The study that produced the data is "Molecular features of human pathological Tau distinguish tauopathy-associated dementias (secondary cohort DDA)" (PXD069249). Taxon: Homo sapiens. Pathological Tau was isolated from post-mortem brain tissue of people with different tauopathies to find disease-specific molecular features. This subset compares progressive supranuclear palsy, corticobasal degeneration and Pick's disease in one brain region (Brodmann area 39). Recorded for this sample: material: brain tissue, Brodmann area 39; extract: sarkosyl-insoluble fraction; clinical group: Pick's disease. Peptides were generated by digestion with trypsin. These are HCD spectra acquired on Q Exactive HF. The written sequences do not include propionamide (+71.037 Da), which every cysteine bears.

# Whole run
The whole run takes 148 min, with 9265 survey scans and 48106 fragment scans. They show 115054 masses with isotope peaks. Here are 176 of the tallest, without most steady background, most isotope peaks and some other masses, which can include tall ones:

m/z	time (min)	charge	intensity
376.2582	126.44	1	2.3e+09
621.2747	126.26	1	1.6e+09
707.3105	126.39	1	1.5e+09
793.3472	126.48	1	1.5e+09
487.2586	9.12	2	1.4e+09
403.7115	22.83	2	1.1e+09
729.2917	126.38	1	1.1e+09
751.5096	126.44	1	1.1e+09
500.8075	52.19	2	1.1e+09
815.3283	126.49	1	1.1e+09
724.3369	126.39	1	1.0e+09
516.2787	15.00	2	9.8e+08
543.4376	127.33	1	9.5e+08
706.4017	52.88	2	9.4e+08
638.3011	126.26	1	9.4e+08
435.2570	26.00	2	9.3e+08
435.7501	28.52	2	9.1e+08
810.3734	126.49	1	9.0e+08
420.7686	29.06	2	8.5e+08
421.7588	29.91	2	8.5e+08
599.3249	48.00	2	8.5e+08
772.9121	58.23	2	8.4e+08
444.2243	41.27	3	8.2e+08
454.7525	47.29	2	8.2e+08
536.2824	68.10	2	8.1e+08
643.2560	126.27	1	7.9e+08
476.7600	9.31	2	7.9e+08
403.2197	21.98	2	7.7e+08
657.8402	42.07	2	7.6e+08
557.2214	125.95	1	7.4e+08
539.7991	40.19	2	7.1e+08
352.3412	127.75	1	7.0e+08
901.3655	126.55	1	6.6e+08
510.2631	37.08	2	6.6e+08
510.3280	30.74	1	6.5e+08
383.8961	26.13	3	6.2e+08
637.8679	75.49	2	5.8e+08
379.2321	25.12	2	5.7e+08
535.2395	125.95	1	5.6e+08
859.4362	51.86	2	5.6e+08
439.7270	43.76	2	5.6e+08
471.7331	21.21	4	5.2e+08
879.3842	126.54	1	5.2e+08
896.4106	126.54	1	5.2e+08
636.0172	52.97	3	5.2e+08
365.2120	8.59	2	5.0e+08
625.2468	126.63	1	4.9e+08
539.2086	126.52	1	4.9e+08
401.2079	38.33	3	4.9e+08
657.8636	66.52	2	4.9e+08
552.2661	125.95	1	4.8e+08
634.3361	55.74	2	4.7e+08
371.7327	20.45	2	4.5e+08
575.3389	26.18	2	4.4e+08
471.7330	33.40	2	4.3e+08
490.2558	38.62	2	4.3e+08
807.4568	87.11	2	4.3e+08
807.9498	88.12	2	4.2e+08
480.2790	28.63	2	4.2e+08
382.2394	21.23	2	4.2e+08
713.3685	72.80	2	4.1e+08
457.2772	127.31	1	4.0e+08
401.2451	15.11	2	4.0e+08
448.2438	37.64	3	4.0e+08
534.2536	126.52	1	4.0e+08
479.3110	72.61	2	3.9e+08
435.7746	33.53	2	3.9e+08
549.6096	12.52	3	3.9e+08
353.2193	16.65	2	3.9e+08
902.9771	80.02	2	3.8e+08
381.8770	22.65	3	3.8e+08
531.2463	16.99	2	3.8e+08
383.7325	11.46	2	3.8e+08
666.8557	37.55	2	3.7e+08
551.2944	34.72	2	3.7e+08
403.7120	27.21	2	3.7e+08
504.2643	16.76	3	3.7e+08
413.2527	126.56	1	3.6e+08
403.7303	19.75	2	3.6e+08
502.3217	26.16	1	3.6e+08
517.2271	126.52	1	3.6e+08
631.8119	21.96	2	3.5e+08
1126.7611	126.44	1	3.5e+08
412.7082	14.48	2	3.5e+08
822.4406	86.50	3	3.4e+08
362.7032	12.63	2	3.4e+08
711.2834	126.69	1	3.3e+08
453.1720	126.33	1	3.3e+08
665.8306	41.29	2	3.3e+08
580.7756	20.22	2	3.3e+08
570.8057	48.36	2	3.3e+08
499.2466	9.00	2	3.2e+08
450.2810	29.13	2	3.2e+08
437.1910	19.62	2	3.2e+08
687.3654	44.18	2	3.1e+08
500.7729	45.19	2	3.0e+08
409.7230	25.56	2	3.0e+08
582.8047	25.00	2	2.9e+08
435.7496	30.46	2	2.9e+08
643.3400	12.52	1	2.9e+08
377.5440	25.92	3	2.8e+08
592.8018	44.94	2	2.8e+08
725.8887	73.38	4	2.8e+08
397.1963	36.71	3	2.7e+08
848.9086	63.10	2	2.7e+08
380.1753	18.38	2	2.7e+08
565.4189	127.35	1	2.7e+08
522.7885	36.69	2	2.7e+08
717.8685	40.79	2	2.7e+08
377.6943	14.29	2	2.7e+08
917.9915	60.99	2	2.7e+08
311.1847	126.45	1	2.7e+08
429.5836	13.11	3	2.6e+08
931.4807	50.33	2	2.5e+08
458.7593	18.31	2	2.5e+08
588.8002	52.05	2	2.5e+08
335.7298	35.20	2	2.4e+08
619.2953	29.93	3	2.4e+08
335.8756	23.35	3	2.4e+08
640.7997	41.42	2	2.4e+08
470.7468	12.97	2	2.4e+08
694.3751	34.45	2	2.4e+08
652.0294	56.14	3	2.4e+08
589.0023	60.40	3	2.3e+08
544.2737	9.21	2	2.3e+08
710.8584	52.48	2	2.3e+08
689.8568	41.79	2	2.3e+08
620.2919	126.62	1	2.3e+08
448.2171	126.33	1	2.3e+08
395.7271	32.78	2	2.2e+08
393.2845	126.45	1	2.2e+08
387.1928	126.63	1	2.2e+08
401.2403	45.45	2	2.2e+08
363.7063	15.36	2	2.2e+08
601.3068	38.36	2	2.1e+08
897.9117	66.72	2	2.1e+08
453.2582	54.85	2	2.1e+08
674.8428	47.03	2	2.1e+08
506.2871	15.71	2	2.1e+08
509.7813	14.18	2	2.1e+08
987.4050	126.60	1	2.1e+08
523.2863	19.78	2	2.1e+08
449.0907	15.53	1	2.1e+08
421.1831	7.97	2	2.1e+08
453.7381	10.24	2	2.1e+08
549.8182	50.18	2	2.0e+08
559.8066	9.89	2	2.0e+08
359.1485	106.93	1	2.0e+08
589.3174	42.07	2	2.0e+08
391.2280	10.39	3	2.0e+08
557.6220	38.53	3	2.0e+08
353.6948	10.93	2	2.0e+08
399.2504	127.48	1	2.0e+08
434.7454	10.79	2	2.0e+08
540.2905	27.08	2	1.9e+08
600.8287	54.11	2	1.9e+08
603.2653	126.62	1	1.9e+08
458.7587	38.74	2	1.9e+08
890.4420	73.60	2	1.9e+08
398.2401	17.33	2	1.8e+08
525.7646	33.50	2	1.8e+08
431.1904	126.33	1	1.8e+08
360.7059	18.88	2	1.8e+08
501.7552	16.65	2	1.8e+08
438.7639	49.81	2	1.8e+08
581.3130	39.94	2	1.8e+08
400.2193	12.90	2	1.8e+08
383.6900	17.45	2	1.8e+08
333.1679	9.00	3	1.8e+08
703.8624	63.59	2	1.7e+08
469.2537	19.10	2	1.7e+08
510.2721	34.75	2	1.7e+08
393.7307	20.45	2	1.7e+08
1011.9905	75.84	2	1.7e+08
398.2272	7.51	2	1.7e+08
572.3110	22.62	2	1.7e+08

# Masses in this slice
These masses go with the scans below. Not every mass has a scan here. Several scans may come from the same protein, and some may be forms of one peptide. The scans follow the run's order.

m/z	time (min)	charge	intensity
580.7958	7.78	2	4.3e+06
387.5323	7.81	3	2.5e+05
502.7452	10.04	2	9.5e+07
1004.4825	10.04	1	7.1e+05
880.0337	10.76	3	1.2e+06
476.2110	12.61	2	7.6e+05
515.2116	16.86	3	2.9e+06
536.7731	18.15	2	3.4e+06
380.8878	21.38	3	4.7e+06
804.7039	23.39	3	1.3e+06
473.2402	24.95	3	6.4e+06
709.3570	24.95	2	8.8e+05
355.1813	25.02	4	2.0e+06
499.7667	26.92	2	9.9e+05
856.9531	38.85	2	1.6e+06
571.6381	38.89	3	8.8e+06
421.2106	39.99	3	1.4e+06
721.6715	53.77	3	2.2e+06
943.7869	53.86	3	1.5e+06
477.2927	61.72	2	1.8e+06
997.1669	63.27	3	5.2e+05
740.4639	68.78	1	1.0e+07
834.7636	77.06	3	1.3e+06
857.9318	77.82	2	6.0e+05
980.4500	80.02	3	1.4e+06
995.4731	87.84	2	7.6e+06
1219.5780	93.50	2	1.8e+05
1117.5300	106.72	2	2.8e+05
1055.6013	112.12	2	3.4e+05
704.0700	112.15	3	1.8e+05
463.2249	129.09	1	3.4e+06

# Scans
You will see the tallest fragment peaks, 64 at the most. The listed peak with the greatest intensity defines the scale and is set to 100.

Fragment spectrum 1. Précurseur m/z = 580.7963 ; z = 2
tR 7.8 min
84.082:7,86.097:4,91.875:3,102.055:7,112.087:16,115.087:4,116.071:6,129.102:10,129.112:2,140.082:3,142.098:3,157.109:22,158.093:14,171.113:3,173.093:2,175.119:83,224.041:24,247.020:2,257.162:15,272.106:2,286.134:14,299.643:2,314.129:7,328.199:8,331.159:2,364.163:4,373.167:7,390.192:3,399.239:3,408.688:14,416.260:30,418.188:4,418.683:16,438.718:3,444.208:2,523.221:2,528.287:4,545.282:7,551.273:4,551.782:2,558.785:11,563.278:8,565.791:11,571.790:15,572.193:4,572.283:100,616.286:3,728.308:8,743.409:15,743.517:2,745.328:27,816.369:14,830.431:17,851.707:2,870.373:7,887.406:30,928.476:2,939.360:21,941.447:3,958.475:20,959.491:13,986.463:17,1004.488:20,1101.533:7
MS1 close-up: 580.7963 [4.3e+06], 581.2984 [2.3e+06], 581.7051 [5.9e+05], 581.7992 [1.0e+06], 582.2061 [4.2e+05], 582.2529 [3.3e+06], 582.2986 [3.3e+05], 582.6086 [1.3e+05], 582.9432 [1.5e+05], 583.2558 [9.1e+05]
Interpretation: RCSPTEAAVR [0.99]
Ions assigned:
572.283,precursor-NH3^2
175.119,y1
887.406,b8
416.260,y4
745.328,b6
157.109,y1-H2O
1004.488,y9
958.475,a9
986.463,b9
830.431,y8
112.087,immonium R-NH3
743.409,y7
571.790,precursor-H2O^2
257.162,y2-NH3
408.688,b7^2
816.369,b7
158.093,y1-NH3
728.308,b6-NH3
328.199,y3-NH3
314.129,b2-NH3
102.055,immonium E
870.373,b8-NH3
373.167,b6^2
528.287,y5-NH3
418.188,b3
364.163,b6-H2O^2
390.192,a3
171.113,AV internal
616.286,b5
399.239,y4-NH3
299.643,b5-H2O^2
331.159,b2
444.208,b8^2
129.112,a1

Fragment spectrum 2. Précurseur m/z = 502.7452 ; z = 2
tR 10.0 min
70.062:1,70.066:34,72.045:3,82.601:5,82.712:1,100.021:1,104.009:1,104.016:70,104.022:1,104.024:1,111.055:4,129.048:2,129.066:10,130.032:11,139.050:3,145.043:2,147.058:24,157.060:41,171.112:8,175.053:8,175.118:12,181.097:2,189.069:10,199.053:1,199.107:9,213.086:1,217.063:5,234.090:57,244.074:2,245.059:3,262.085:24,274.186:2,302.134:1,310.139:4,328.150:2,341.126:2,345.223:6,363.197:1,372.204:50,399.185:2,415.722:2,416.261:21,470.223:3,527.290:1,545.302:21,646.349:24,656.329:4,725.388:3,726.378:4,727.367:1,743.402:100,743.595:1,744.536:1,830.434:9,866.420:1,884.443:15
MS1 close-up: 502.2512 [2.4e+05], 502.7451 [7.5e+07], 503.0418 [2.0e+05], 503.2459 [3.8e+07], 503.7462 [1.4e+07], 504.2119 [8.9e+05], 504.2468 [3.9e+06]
Relative to scan 1, this peptide measures about 156.10 Da lighter. Recurring here: scan 1's y1, y4, y7 and y8. Shifted by that mass: scan 1's b3 to 262.085 (b2 here).
Interpretation: CSPTEAAVR [0.99]
Ions assigned:
743.402,y7
234.090,a2
372.204,y7^2
70.066,immonium P
147.058,a1
262.085,b2
646.349,y6
416.261,y4
545.302,y5
175.118,y1
199.107,PT internal
830.434,y8
171.112,AV internal
345.223,y3
310.139,PTE-H2O internal
726.378,y7-NH3
725.388,y7-H2O
470.223,PTEAA internal
244.074,b2-H2O
181.097,PT-H2O internal
274.186,y2
399.185,PTEA internal
415.722,y8^2
328.150,PTE internal
341.126,b3-H2O
527.290,y5-H2O
302.134,TEA internal
363.197,y7-H2O^2

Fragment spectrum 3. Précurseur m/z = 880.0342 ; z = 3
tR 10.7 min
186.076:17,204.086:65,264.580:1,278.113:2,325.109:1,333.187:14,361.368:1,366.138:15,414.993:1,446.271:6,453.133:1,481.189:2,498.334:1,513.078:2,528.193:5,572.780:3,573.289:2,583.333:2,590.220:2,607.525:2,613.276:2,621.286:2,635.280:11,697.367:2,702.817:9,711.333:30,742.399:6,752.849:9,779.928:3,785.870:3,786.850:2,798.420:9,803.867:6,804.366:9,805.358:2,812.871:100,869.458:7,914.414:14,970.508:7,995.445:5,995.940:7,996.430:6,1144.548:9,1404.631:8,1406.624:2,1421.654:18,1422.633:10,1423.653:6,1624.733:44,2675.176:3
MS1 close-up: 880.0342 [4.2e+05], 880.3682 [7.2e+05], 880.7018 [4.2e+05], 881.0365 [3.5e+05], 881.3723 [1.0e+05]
Interpretation: YN(HexNAc2Hex5)CTATNHIGTR [0.90]
Ions assigned:
812.871,Y1^2
204.086,HexNAc
1624.733,Y1
711.333,Y0^2
1421.654,Y0
186.076,HexNAc-H2O
366.138,HexHexNAc
914.414,Y2^2
333.187,y3
1144.548,y10
798.420,y7
869.458,y8
995.940,Y3^2+i
970.508,y9
446.271,y4
995.445,Y3^2
528.193,Hex2HexNAc
572.780,y10^2
697.367,y6
583.333,y5
621.286,y11-NH3^2
278.113,b2

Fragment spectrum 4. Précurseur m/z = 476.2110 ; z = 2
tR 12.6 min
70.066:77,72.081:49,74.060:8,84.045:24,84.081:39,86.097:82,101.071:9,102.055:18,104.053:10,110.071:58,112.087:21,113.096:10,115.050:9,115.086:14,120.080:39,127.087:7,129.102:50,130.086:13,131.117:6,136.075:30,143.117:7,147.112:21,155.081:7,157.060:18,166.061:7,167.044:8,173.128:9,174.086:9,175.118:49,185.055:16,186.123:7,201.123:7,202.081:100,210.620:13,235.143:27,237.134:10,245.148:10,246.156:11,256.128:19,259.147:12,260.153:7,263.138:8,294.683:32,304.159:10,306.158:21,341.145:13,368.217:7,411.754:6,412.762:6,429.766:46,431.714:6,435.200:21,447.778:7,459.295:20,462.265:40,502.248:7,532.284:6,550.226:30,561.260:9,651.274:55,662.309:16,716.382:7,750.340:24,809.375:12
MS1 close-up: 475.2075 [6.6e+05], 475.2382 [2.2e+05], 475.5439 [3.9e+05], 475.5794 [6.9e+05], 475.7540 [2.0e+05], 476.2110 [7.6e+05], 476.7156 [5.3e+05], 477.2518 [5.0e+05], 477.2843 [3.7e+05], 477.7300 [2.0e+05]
Interpretation: SNVTDEMR [0.90]
Ions assigned:
202.081,b2
651.274,y5
72.081,immonium V
175.118,y1
550.226,y4
84.045,immonium E-H2O
750.340,y6
112.087,immonium R-NH3
306.158,y2
435.200,y3
102.055,immonium E
185.055,b2-NH3
104.053,immonium M
174.086,a2
74.060,immonium T

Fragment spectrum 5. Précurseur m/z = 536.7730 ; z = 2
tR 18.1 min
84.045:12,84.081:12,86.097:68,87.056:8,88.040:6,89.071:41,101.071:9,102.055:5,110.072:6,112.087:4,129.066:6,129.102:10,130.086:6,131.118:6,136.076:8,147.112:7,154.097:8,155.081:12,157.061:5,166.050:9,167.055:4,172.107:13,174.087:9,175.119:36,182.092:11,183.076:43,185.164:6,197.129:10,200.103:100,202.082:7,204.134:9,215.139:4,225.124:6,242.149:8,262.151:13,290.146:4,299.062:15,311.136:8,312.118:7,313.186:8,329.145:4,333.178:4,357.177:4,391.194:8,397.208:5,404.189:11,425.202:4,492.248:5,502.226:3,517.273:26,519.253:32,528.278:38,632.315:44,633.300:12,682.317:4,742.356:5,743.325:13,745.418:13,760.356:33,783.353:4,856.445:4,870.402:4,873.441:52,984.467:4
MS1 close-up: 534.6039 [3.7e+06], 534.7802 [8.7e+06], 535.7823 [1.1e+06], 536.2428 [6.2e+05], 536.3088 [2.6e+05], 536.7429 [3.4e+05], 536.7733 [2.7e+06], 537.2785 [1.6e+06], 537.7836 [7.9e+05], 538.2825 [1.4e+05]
Interpretation: AQLQDLNDR [0.99]
Ions assigned:
200.103,b2
86.097,immonium L/I
873.441,y7
183.076,b2-NH3
175.119,y1
760.356,y6
517.273,y4
172.107,a2
743.325,y6-NH3
84.045,immonium Q-NH3
182.092,b2-H2O
404.189,y3
101.071,immonium Q
313.186,b3
87.056,immonium N
242.149,QL internal
88.040,immonium D
492.248,y8-H2O^2
984.467,y8-NH3
357.177,LQD internal
290.146,y2
112.087,immonium R-NH3

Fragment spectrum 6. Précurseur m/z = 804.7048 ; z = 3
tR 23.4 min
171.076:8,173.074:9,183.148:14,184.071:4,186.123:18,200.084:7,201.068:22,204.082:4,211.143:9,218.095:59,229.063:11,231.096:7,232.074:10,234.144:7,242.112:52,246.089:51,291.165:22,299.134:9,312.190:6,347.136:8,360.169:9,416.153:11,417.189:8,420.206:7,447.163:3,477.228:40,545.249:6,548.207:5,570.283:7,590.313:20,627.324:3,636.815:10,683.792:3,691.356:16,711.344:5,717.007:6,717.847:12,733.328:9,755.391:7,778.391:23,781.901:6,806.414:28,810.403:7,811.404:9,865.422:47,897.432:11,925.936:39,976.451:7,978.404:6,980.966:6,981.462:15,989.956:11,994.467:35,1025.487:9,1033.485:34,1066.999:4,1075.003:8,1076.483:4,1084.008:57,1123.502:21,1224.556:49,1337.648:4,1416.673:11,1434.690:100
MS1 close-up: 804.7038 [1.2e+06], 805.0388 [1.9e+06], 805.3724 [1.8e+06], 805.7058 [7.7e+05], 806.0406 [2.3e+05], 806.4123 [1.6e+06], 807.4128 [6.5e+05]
Interpretation: ACTSQGCGKPITEESSTLGEGSK [0.99]
Ions assigned:
1434.690,y14
218.095,a2
1084.008,y21^2
246.089,b2
1224.556,y12
865.422,y9
477.228,y5
925.936,y18^2
994.467,y10
1033.485,y20^2
778.391,y8
291.165,y3
1123.502,y11
590.313,y6
186.123,GK internal
691.356,y7
981.462,y19-NH3^2
183.148,PI-CO internal
717.847,y14^2
416.153,b4-H2O
989.956,y19^2
897.432,y17^2
1416.673,y14-H2O
232.074,GC internal
360.169,CGK internal
211.143,PI internal
417.189,GCGK internal
1075.003,y21-H2O^2
347.136,b3
976.451,y10-H2O
810.403,y16^2
231.096,TE internal
420.206,y4
234.144,y2
978.404,b9
781.901,y15^2
312.190,PIT internal
980.966,y19-H2O^2
1337.648,y13
447.163,SQGC internal

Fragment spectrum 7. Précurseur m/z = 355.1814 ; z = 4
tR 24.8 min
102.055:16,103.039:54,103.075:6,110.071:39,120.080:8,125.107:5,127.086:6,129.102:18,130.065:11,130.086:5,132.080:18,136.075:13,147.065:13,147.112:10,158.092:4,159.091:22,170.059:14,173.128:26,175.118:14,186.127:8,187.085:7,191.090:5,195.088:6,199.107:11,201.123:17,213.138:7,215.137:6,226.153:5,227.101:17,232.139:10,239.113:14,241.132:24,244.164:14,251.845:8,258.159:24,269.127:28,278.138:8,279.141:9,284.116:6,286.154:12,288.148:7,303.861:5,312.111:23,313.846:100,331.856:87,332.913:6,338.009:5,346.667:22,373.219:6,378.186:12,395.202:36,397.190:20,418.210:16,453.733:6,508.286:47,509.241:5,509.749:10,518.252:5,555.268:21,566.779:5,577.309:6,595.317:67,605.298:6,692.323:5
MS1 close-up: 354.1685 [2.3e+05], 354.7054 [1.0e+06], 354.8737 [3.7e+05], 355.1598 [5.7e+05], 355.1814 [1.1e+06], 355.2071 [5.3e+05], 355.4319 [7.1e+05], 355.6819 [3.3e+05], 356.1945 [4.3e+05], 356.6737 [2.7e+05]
Interpretation: WVPEITHHCPK [0.99]
Ions assigned:
110.071,immonium H
258.159,a2
159.091,immonium W
346.667,y5^2
555.268,y4
397.190,y6^2
129.102,y1-H2O
102.055,immonium E
418.210,y3
244.164,y2
378.186,y9^3
286.154,b2
147.112,y1
278.138,y4^2
453.733,y7^2
226.153,y2-H2O
130.086,y1-NH3
692.323,y5
566.779,y9^2
518.252,y8^2

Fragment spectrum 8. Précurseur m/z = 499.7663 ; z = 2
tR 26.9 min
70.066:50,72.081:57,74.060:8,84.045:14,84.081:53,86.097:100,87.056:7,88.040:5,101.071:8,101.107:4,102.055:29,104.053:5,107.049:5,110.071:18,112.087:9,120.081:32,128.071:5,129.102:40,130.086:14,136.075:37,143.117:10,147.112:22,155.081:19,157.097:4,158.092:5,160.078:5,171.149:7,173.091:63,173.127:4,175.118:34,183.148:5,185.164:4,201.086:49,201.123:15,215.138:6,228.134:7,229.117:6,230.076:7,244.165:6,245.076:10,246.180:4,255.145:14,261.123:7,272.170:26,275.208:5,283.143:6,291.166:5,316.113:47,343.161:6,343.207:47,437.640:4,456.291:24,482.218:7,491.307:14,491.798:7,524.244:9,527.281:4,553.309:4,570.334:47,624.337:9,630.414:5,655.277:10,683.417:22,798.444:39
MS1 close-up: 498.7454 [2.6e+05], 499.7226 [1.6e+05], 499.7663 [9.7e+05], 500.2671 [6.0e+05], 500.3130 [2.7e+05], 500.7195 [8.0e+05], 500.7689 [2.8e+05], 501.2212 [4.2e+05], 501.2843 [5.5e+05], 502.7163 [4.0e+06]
Interpretation: AEDLNIAPR [0.99]
Ions assigned:
86.097,immonium L/I
173.091,a2
70.066,immonium P
201.086,b2
343.207,y3
316.113,b3
570.334,y5
798.444,y7
175.118,y1
102.055,immonium E
272.170,y2
456.291,y4
683.417,y6
201.123,DL-CO internal
84.045,immonium E-H2O
255.145,y2-NH3
245.076,ED internal
112.087,immonium R-NH3
228.134,LN internal
87.056,immonium N
229.117,DL internal
343.161,DLN internal
158.092,y1-NH3
88.040,immonium D
553.309,y5-NH3

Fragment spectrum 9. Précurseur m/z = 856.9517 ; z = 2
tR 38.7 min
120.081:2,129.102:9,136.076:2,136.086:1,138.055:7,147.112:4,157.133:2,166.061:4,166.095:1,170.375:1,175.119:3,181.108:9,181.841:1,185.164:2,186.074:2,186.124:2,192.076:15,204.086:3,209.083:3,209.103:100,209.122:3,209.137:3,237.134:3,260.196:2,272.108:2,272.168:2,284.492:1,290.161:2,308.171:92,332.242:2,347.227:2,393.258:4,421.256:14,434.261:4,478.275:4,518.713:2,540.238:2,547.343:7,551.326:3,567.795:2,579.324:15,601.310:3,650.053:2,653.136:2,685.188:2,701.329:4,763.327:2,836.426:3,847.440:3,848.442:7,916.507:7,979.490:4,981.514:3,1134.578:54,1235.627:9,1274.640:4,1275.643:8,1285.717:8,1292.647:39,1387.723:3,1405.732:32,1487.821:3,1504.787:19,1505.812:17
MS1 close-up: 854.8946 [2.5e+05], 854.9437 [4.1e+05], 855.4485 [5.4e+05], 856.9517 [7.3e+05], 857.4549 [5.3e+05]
Interpretation: AHVIGTPCSTQISSLK [0.99]
Ions assigned:
209.103,b2
308.171,b3
1134.578,y10
1292.647,y12
1405.732,y13
1504.787,y14
579.324,b6
421.256,b4
129.102,y1-H2O
181.108,a2
1235.627,y11
848.442,precursor-NH3^2
547.343,y5
147.112,y1
478.275,b5
434.261,y4
701.329,PCSTQI internal
1274.640,y12-H2O
393.258,a4
551.326,a6
1387.723,y13-H2O
237.134,HV internal
567.795,y10^2
272.108,PC internal
347.227,y3
290.161,b3-H2O
260.196,y2

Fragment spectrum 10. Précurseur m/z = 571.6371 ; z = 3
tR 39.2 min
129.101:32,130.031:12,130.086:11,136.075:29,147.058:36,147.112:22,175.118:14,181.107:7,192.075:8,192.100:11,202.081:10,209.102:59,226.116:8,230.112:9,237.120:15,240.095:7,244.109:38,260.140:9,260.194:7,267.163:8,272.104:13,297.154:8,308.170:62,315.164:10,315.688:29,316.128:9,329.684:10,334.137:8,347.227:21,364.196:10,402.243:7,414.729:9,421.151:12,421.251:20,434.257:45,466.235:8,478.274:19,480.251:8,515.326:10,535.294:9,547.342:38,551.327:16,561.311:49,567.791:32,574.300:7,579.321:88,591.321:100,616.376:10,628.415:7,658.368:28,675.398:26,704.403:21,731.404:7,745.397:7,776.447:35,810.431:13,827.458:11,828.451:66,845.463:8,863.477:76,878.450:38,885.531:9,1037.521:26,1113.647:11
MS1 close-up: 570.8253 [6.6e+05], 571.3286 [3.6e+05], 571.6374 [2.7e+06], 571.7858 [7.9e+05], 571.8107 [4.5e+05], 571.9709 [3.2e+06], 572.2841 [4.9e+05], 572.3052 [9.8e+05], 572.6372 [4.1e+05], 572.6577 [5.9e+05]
Same neutral mass as scan 9, in a different charge state and at about the same time. Shared peaks include scan 9's b5, b6, y1, y2, y3, y4, y5 and y10^2.
Interpretation: AHVIGTPCSTQISSLK [0.99]
Ions assigned:
579.321,b6
863.477,y8
308.170,b3
209.102,b2
561.311,b6-H2O
434.257,y4
244.109,PC-CO internal
547.342,y5
776.447,y7
567.791,y10^2
129.101,y1-H2O
658.368,b7-H2O
1037.521,y9
675.398,y6
147.112,y1
347.227,y3
421.251,b4
478.274,b5
551.327,a6
272.104,PC internal
130.086,y1-NH3
329.684,b7-H2O^2
230.112,TQ internal
845.463,y8-H2O
181.107,a2
260.194,y2

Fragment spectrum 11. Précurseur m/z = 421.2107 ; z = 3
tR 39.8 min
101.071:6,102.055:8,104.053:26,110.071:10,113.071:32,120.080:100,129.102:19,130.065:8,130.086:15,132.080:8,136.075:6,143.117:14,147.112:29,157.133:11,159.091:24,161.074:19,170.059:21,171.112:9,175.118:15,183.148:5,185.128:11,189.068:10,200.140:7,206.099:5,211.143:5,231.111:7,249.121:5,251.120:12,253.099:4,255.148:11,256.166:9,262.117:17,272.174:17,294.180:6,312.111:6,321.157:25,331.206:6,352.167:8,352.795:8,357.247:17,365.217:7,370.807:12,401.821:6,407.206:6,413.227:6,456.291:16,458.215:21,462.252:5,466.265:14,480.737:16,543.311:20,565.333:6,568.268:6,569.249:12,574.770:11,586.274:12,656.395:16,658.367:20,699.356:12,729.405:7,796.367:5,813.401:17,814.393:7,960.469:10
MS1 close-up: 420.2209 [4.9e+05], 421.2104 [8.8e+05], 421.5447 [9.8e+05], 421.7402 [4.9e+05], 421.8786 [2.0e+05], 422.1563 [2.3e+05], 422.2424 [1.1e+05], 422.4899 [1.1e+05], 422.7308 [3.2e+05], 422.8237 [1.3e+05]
Interpretation: LGMFNIQHCK [0.99]
Ions assigned:
120.080,immonium F
147.112,y1
104.053,immonium M
321.157,y2
458.215,y3
129.102,y1-H2O
161.074,GM-CO internal
813.401,y6
262.117,FN internal
480.737,y7^2
130.086,y1-NH3
143.117,a2
569.249,y4-NH3
586.274,y4
699.356,y5
574.770,y9^2
110.071,immonium H
960.469,y7
189.068,GM internal
171.112,b2
568.268,y4-H2O
101.071,immonium Q
312.111,HC internal
407.206,y6^2
796.367,y6-NH3

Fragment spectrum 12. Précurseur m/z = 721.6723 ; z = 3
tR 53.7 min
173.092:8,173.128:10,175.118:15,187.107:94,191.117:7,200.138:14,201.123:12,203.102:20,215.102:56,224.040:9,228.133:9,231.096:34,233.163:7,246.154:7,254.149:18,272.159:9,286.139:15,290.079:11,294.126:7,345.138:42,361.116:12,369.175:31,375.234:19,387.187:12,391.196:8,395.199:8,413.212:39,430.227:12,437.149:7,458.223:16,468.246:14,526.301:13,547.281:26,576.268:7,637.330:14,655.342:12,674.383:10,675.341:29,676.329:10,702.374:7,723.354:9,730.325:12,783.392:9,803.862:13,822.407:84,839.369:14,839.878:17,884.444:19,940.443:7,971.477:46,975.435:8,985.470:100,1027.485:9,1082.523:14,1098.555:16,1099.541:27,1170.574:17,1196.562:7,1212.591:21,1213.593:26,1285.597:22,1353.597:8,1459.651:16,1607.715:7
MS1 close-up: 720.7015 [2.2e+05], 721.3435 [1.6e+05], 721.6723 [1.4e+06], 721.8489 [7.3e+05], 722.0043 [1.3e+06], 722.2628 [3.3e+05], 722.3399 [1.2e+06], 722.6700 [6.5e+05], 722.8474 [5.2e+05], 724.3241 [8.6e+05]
Interpretation: DVATVAFCDAQSTQEIHEK [0.99]
Ions assigned:
187.107,a2
215.102,b2
971.477,y8
413.212,y3
369.175,b4-H2O
1099.541,y9
1285.597,y11
884.444,y7
254.149,VAT-H2O internal
839.878,y14^2+i
1170.574,y10
1459.651,y12
286.139,b3
1082.523,y9-NH3
637.330,y5-H2O
468.246,b5-H2O
839.369,y14^2
803.862,y13^2
526.301,y4
361.116,CDA internal
730.325,y12^2
655.342,y5
201.123,TV internal
387.187,b4
290.079,CD internal
173.128,TV-CO internal
783.392,y6
272.159,VAT internal
395.199,y3-H2O
975.435,b9-H2O
173.092,AT internal
437.149,FCD internal

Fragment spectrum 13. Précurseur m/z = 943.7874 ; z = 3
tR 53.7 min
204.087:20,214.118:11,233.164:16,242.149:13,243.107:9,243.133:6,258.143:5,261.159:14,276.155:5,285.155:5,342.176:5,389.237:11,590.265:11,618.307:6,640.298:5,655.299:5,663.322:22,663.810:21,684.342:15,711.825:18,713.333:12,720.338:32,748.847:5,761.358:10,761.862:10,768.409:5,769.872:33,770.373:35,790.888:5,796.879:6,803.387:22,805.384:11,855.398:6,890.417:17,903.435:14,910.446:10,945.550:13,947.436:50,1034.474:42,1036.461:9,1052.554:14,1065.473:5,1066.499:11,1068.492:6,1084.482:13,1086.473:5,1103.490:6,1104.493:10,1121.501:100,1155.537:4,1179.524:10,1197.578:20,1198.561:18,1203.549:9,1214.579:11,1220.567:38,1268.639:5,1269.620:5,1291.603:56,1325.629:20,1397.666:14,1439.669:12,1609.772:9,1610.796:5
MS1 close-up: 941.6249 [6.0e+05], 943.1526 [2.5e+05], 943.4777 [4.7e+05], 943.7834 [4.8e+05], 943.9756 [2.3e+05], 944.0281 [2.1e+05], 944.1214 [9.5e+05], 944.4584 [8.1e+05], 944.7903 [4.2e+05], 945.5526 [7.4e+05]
Interpretation: LFATNHPECLQNVAVSSGSGQNDLEK [0.99]
Ions assigned:
1121.501,y11
1291.603,y13
947.436,y9
1034.474,y10
1220.567,y12
770.373,b13^2+i
769.872,b13^2
720.338,b12^2
663.322,b11^2
803.387,y7
1325.629,b11
1197.578,b10
711.825,b12-NH3^2
890.417,y8
233.164,a2
684.342,b6
261.159,b2
1084.482,b9
242.149,LQ internal
1439.669,b12
805.384,b14^2
214.118,NV internal
389.237,y3
1104.493,y11-NH3
761.862,b13-NH3^2+i
910.446,b8
761.358,b13-NH3^2
1203.549,y12-NH3
243.107,QN internal
1609.772,b14
1103.490,y11-H2O
796.879,b14-NH3^2
243.133,LE internal
618.307,y5
285.155,NVA internal
276.155,y2
342.176,QNV internal
258.143,y2-H2O

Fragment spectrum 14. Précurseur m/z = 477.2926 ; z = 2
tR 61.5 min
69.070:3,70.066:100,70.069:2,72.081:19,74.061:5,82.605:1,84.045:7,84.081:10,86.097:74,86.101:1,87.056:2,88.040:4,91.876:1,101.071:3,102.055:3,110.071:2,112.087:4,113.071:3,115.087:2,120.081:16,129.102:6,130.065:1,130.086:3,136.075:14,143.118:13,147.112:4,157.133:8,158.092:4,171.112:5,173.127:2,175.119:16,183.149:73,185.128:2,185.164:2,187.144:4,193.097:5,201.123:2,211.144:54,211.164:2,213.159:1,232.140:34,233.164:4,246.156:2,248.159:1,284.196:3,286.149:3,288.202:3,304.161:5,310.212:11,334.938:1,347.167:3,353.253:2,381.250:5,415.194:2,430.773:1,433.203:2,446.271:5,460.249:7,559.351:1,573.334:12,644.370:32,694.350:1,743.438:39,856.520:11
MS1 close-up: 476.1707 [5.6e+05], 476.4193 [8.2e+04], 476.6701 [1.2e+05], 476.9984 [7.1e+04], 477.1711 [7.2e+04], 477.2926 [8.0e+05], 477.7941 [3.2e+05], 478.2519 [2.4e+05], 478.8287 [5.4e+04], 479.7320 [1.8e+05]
Interpretation: PLVALLDGR [0.99]
Ions assigned:
70.066,immonium P
86.097,immonium L/I
183.149,a2
211.144,b2
743.438,y7
232.140,y2
644.370,y6
72.081,immonium V
175.119,y1
143.118,VA-CO internal
573.334,y5
856.520,y8
310.212,b3
157.133,AL-CO internal
460.249,y4
171.112,VA internal
381.250,b4
88.040,immonium D
158.092,y1-NH3
112.087,immonium R-NH3
347.167,y3
284.196,LVA internal
353.253,a4
185.164,LV-CO internal
185.128,AL internal
213.159,LV internal

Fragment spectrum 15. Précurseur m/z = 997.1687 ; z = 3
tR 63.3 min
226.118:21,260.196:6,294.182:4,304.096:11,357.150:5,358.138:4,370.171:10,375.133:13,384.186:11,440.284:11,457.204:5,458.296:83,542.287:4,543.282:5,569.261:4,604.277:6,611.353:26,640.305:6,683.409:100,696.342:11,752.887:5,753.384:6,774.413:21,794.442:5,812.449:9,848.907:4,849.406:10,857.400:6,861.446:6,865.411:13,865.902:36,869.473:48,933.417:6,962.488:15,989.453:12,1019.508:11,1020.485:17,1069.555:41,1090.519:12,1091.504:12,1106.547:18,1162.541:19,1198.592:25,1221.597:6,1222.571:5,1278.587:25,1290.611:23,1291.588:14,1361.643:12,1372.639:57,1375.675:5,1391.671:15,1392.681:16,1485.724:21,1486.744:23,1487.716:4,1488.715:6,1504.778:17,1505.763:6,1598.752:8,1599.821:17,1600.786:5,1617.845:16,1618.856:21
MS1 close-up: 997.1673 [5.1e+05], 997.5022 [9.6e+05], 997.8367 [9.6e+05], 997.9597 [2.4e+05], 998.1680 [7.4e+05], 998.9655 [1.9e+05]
Interpretation: KPQSAVYSTGSN(deam)GILLCEAEGEPQPTIK [0.95]
Ions assigned:
683.409,y6
458.296,y4
1372.639,y12
869.473,y8
1069.555,y10
611.353,b6
1198.592,y11
1278.587,b13
1486.744,b15-H2O
1485.724,y13
226.118,PQ internal
1618.856,b16+i
774.413,b7
1106.547,b11
1504.778,b15
1599.821,b16-H2O
1617.845,b16
1392.681,b14+i
1391.671,b14
962.488,b9
375.133,CEA internal
304.096,CE internal
1019.508,b10
696.342,b14^2
384.186,PQSA internal
440.284,y4-H2O
812.449,y7
861.446,b8
753.384,b15^2+i
260.196,y2
752.887,b15^2
794.442,y7-H2O

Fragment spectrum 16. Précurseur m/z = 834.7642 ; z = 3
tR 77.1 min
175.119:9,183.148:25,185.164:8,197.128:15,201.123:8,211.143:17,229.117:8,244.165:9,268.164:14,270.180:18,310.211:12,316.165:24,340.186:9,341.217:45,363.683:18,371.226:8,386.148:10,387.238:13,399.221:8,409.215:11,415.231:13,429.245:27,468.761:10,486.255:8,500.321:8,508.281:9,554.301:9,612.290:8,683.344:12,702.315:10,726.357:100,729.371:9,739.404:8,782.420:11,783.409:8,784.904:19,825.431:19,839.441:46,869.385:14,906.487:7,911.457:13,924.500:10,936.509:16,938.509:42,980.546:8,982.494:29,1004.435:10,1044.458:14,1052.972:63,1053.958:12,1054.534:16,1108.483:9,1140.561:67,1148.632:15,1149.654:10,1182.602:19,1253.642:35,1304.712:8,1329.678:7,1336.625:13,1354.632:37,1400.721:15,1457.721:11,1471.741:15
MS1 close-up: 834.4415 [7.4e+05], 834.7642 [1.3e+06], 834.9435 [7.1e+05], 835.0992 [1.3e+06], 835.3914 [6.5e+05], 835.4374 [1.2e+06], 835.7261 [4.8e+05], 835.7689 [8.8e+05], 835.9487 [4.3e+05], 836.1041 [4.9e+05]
Interpretation: EKIDPLEVEEGDPIVLPCNPPK [0.99]
Ions assigned:
726.357,y6
839.441,y7
341.217,y3
938.509,y8
1354.632,b12
825.431,b7
363.683,y6^2
1336.625,b12-H2O
310.211,PIV internal
386.148,PCN internal
924.500,b8
340.186,b6-NH3^2
244.165,y2
371.226,b3
486.255,b4
906.487,b8-H2O

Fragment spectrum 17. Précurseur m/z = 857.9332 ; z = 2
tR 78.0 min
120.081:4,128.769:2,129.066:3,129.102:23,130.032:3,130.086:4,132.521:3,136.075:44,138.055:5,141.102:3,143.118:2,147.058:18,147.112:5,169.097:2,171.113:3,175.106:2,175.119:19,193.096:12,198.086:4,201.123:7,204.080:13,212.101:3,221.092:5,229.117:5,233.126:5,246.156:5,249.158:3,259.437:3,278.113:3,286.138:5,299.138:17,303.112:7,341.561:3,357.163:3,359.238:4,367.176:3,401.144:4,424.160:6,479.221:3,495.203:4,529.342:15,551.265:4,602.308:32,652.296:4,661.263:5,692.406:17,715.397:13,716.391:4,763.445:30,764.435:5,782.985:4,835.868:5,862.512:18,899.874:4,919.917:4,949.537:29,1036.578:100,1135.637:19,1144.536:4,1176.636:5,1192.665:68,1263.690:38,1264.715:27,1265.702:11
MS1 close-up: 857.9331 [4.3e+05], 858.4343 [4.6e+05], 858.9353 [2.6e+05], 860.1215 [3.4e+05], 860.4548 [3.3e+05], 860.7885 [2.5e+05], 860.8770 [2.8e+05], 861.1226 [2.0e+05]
Interpretation: GYGCAGVSSVAYGLLAR [0.99]
Ions assigned:
1036.578,y10
1192.665,y12
136.075,immonium Y
1263.690,y13
763.445,y7
949.537,y9
175.119,y1
1135.637,y11
862.512,y8
692.406,y6
529.342,y5
193.096,a2
303.112,GCA internal
221.092,b2
246.156,y2
359.238,y3
278.113,b3
171.113,VA internal
129.066,AG internal
143.118,VA-CO internal

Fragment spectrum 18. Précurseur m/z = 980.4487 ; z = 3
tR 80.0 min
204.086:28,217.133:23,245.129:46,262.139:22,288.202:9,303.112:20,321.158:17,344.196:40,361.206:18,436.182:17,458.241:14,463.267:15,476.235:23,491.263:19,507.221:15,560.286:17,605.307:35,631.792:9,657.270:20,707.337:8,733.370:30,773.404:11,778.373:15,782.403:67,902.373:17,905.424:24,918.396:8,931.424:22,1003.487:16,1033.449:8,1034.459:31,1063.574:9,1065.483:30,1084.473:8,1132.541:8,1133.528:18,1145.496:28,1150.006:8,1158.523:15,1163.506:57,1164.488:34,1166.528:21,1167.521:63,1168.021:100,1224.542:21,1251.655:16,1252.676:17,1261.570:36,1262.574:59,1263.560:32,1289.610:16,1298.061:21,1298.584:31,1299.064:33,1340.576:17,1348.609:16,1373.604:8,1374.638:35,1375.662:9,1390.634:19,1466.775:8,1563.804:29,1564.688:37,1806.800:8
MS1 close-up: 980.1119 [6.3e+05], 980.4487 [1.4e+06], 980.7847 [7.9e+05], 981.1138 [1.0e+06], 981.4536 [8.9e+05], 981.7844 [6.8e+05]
Interpretation: FPVFNPATEEELCQVEEGDKEDVDK picked at isotope +1 [0.98]
Ions assigned:
1168.021,b20^2+i
1167.521,b20^2
1262.574,y11
1163.506,y10
245.129,b2
344.196,b3
1564.688,y13
1261.570,b11
605.307,b5
1374.638,b12
1034.459,y9
733.370,y6
1145.496,y10-H2O
905.424,y8
217.133,a2
476.235,y4
262.139,y2
1298.061,y22^2
1224.542,y21^2
657.270,PATEEE internal
303.112,CQ internal
1390.634,y12
491.263,b4
361.206,y3
1003.487,b9
1158.523,b20-H2O^2
463.267,a4
458.241,PVFN internal
773.404,b7
631.792,y11^2
1373.604,y12-NH3
1806.800,y15
1132.541,b10

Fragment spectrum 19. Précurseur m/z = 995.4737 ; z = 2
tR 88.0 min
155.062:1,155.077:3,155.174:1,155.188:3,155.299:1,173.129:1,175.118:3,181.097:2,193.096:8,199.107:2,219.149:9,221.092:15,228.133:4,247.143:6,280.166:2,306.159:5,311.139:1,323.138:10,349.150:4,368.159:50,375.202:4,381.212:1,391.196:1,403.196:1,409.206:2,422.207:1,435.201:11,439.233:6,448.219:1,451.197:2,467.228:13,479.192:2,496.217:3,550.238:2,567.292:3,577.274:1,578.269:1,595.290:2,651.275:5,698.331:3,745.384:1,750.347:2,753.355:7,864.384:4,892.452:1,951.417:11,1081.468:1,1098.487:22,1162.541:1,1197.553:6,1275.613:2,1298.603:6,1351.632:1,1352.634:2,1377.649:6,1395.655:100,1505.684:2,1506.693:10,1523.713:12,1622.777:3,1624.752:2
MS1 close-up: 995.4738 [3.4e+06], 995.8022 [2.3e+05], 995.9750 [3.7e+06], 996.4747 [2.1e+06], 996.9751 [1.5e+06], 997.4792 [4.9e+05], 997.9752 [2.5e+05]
Against scan 4, this peptide measures about 1038.53 Da heavier. Recurring here: scan 4's y1, y2, y3, y5 and y6.
Interpretation: GYFVQPTVFSNVTDEMR [0.99]
Ions assigned:
1395.655,y12
368.159,b3
1098.487,y9
221.092,b2
467.228,b4
1523.713,y13
435.201,y3
951.417,y8
1506.693,y13-NH3
219.149,FV-CO internal
193.096,a2
753.355,y13-H2O^2
1298.603,y11
1197.553,y10
439.233,a4
247.143,FV internal
1377.649,y12-H2O
651.275,y5
306.159,y2
375.202,FVQ internal
864.384,y7
349.150,FSN internal
228.133,VQ internal
698.331,y12^2
567.292,a5
1622.777,y14
175.118,y1
750.347,y6
595.290,b5
199.107,PT internal
181.097,PT-H2O internal
448.219,VFSN internal
577.274,b5-H2O
1081.468,y9-NH3
311.139,YF internal
892.452,b8

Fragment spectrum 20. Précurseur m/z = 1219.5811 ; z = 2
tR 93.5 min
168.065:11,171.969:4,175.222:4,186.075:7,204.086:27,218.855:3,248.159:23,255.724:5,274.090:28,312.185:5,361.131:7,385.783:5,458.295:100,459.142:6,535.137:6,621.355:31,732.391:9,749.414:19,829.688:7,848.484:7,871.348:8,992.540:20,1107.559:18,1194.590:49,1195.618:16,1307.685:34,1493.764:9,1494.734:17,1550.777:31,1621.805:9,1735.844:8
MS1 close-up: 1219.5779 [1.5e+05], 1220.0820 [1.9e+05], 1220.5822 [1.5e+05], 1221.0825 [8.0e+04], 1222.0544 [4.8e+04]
Interpretation: GGLDWCNAGWLSDGSVQYPITK [0.99]
Ions assigned:
458.295,y4
1194.590,y11
1307.685,y12
621.355,y5
1550.777,y14
248.159,y2
992.540,y9
749.414,y6
1107.559,y10
1493.764,y13
1621.805,y15
732.391,y6-NH3
1735.844,y16
871.348,b8-NH3
848.484,y7
361.131,WC internal

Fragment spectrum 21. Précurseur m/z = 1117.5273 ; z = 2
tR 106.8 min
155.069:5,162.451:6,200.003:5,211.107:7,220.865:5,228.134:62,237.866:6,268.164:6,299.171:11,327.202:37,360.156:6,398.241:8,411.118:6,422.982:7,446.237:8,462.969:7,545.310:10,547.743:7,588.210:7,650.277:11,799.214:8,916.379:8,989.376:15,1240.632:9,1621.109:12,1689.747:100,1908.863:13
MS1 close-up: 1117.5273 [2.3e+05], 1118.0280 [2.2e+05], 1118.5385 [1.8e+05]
Interpretation: VQVAFPFDEYFQIECEAK [0.90]
Ions assigned:
1689.747,y13
228.134,b2
327.202,b3
650.277,y5
299.171,QVA internal
545.310,b5
446.237,QVAF internal
398.241,b4
211.107,b2-NH3
360.156,PFD internal

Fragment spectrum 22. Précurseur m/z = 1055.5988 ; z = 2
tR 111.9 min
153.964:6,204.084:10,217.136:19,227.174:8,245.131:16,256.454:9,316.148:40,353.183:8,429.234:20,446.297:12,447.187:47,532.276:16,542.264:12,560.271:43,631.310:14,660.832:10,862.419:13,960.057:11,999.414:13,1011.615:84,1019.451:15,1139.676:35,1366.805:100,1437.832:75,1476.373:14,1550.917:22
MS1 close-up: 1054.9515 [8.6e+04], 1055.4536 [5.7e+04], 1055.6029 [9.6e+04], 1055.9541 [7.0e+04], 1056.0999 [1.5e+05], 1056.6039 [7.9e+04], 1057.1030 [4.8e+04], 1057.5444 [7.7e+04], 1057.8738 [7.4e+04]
Interpretation: MISDLIAGGIQPLQNLSVLK [0.90]
Ions assigned:
1366.805,y13
1011.615,y9
1437.832,y14
447.187,b4
560.271,b5
316.148,ISD internal
1139.676,y10
1550.917,y15
429.234,ISDL internal
217.136,a2
532.276,a5
245.131,b2
542.264,b5-H2O
446.297,y4
227.174,LI internal

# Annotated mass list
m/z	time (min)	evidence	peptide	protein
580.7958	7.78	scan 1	RCSPTEAAVR	HAPLN1
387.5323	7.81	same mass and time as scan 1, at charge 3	RCSPTEAAVR	HAPLN1
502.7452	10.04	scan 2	CSPTEAAVR	HAPLN1
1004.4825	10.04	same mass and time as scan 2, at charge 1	CSPTEAAVR	HAPLN1
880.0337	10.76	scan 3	YN(HexNAc2Hex5)CTATNHIGTR	NCAM2
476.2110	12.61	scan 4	SNVTDEMR	ALDH1A1
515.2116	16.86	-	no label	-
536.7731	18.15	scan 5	AQLQDLNDR	NEFL
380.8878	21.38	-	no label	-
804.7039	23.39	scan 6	ACTSQGCGKPITEESSTLGEGSK	CHL1
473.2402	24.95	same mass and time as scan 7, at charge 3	WVPEITHHCPK	CDC42
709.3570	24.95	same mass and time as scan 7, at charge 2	WVPEITHHCPK	CDC42
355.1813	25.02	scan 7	WVPEITHHCPK	CDC42
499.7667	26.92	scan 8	AEDLNIAPR	ADO
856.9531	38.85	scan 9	AHVIGTPCSTQISSLK	OMG
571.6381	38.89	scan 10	AHVIGTPCSTQISSLK	OMG
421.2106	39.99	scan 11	LGMFNIQHCK	SERPINA1
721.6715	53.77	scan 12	DVATVAFCDAQSTQEIHEK	CTBP1
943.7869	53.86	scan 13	LFATNHPECLQNVAVSSGSGQNDLEK	GMPR
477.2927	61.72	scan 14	PLVALLDGR	CTBP1 (or a close relative)
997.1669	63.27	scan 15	KPQSAVYSTGSN(deam)GILLCEAEGEPQPTIK	CHL1
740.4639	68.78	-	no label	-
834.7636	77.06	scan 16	EKIDPLEVEEGDPIVLPCNPPK	CHL1
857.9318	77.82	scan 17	GYGCAGVSSVAYGLLAR	GCDH
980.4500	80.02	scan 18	FPVFNPATEEELCQVEEGDKEDVDK picked at isotope +1	ALDH1A1
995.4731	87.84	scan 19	GYFVQPTVFSNVTDEMR	ALDH1A1
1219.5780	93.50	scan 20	GGLDWCNAGWLSDGSVQYPITK	HAPLN1
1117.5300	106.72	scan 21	VQVAFPFDEYFQIECEAK	CHL1
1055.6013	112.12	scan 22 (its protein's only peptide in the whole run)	MISDLIAGGIQPLQNLSVLK	GSTZ1 (rests on one peptide)
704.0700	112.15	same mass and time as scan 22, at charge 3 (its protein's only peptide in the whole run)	MISDLIAGGIQPLQNLSVLK	GSTZ1 (rests on one peptide)
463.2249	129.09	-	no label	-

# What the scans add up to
- Scans 1, 2 and 20: 3 peptides of Hyaluronan and proteoglycan link protein 1 (HAPLN1, P10915). These scans cover residues 200-221 and 324-333 of its 354 residues.
- Scans 4, 18 and 19: 3 peptides of Aldehyde dehydrogenase 1A1 (ALDH1A1, P00352). These scans cover residues 38-62 and 379-395 of its 501 residues.
- Scans 6, 15, 16 and 21: 4 peptides of Neural cell adhesion molecule L1-like protein (CHL1, O00533). These scans cover residues 43-60, 136-157, 336-363 and 995-1017 of its 1208 residues.
- Scans 12 and 14: 2 peptides of C-terminal-binding protein 1 (CTBP1, Q13363). These scans cover residues 28-36 and 47-65 of its 440 residues. 1 of the peptides could also come from a close relative.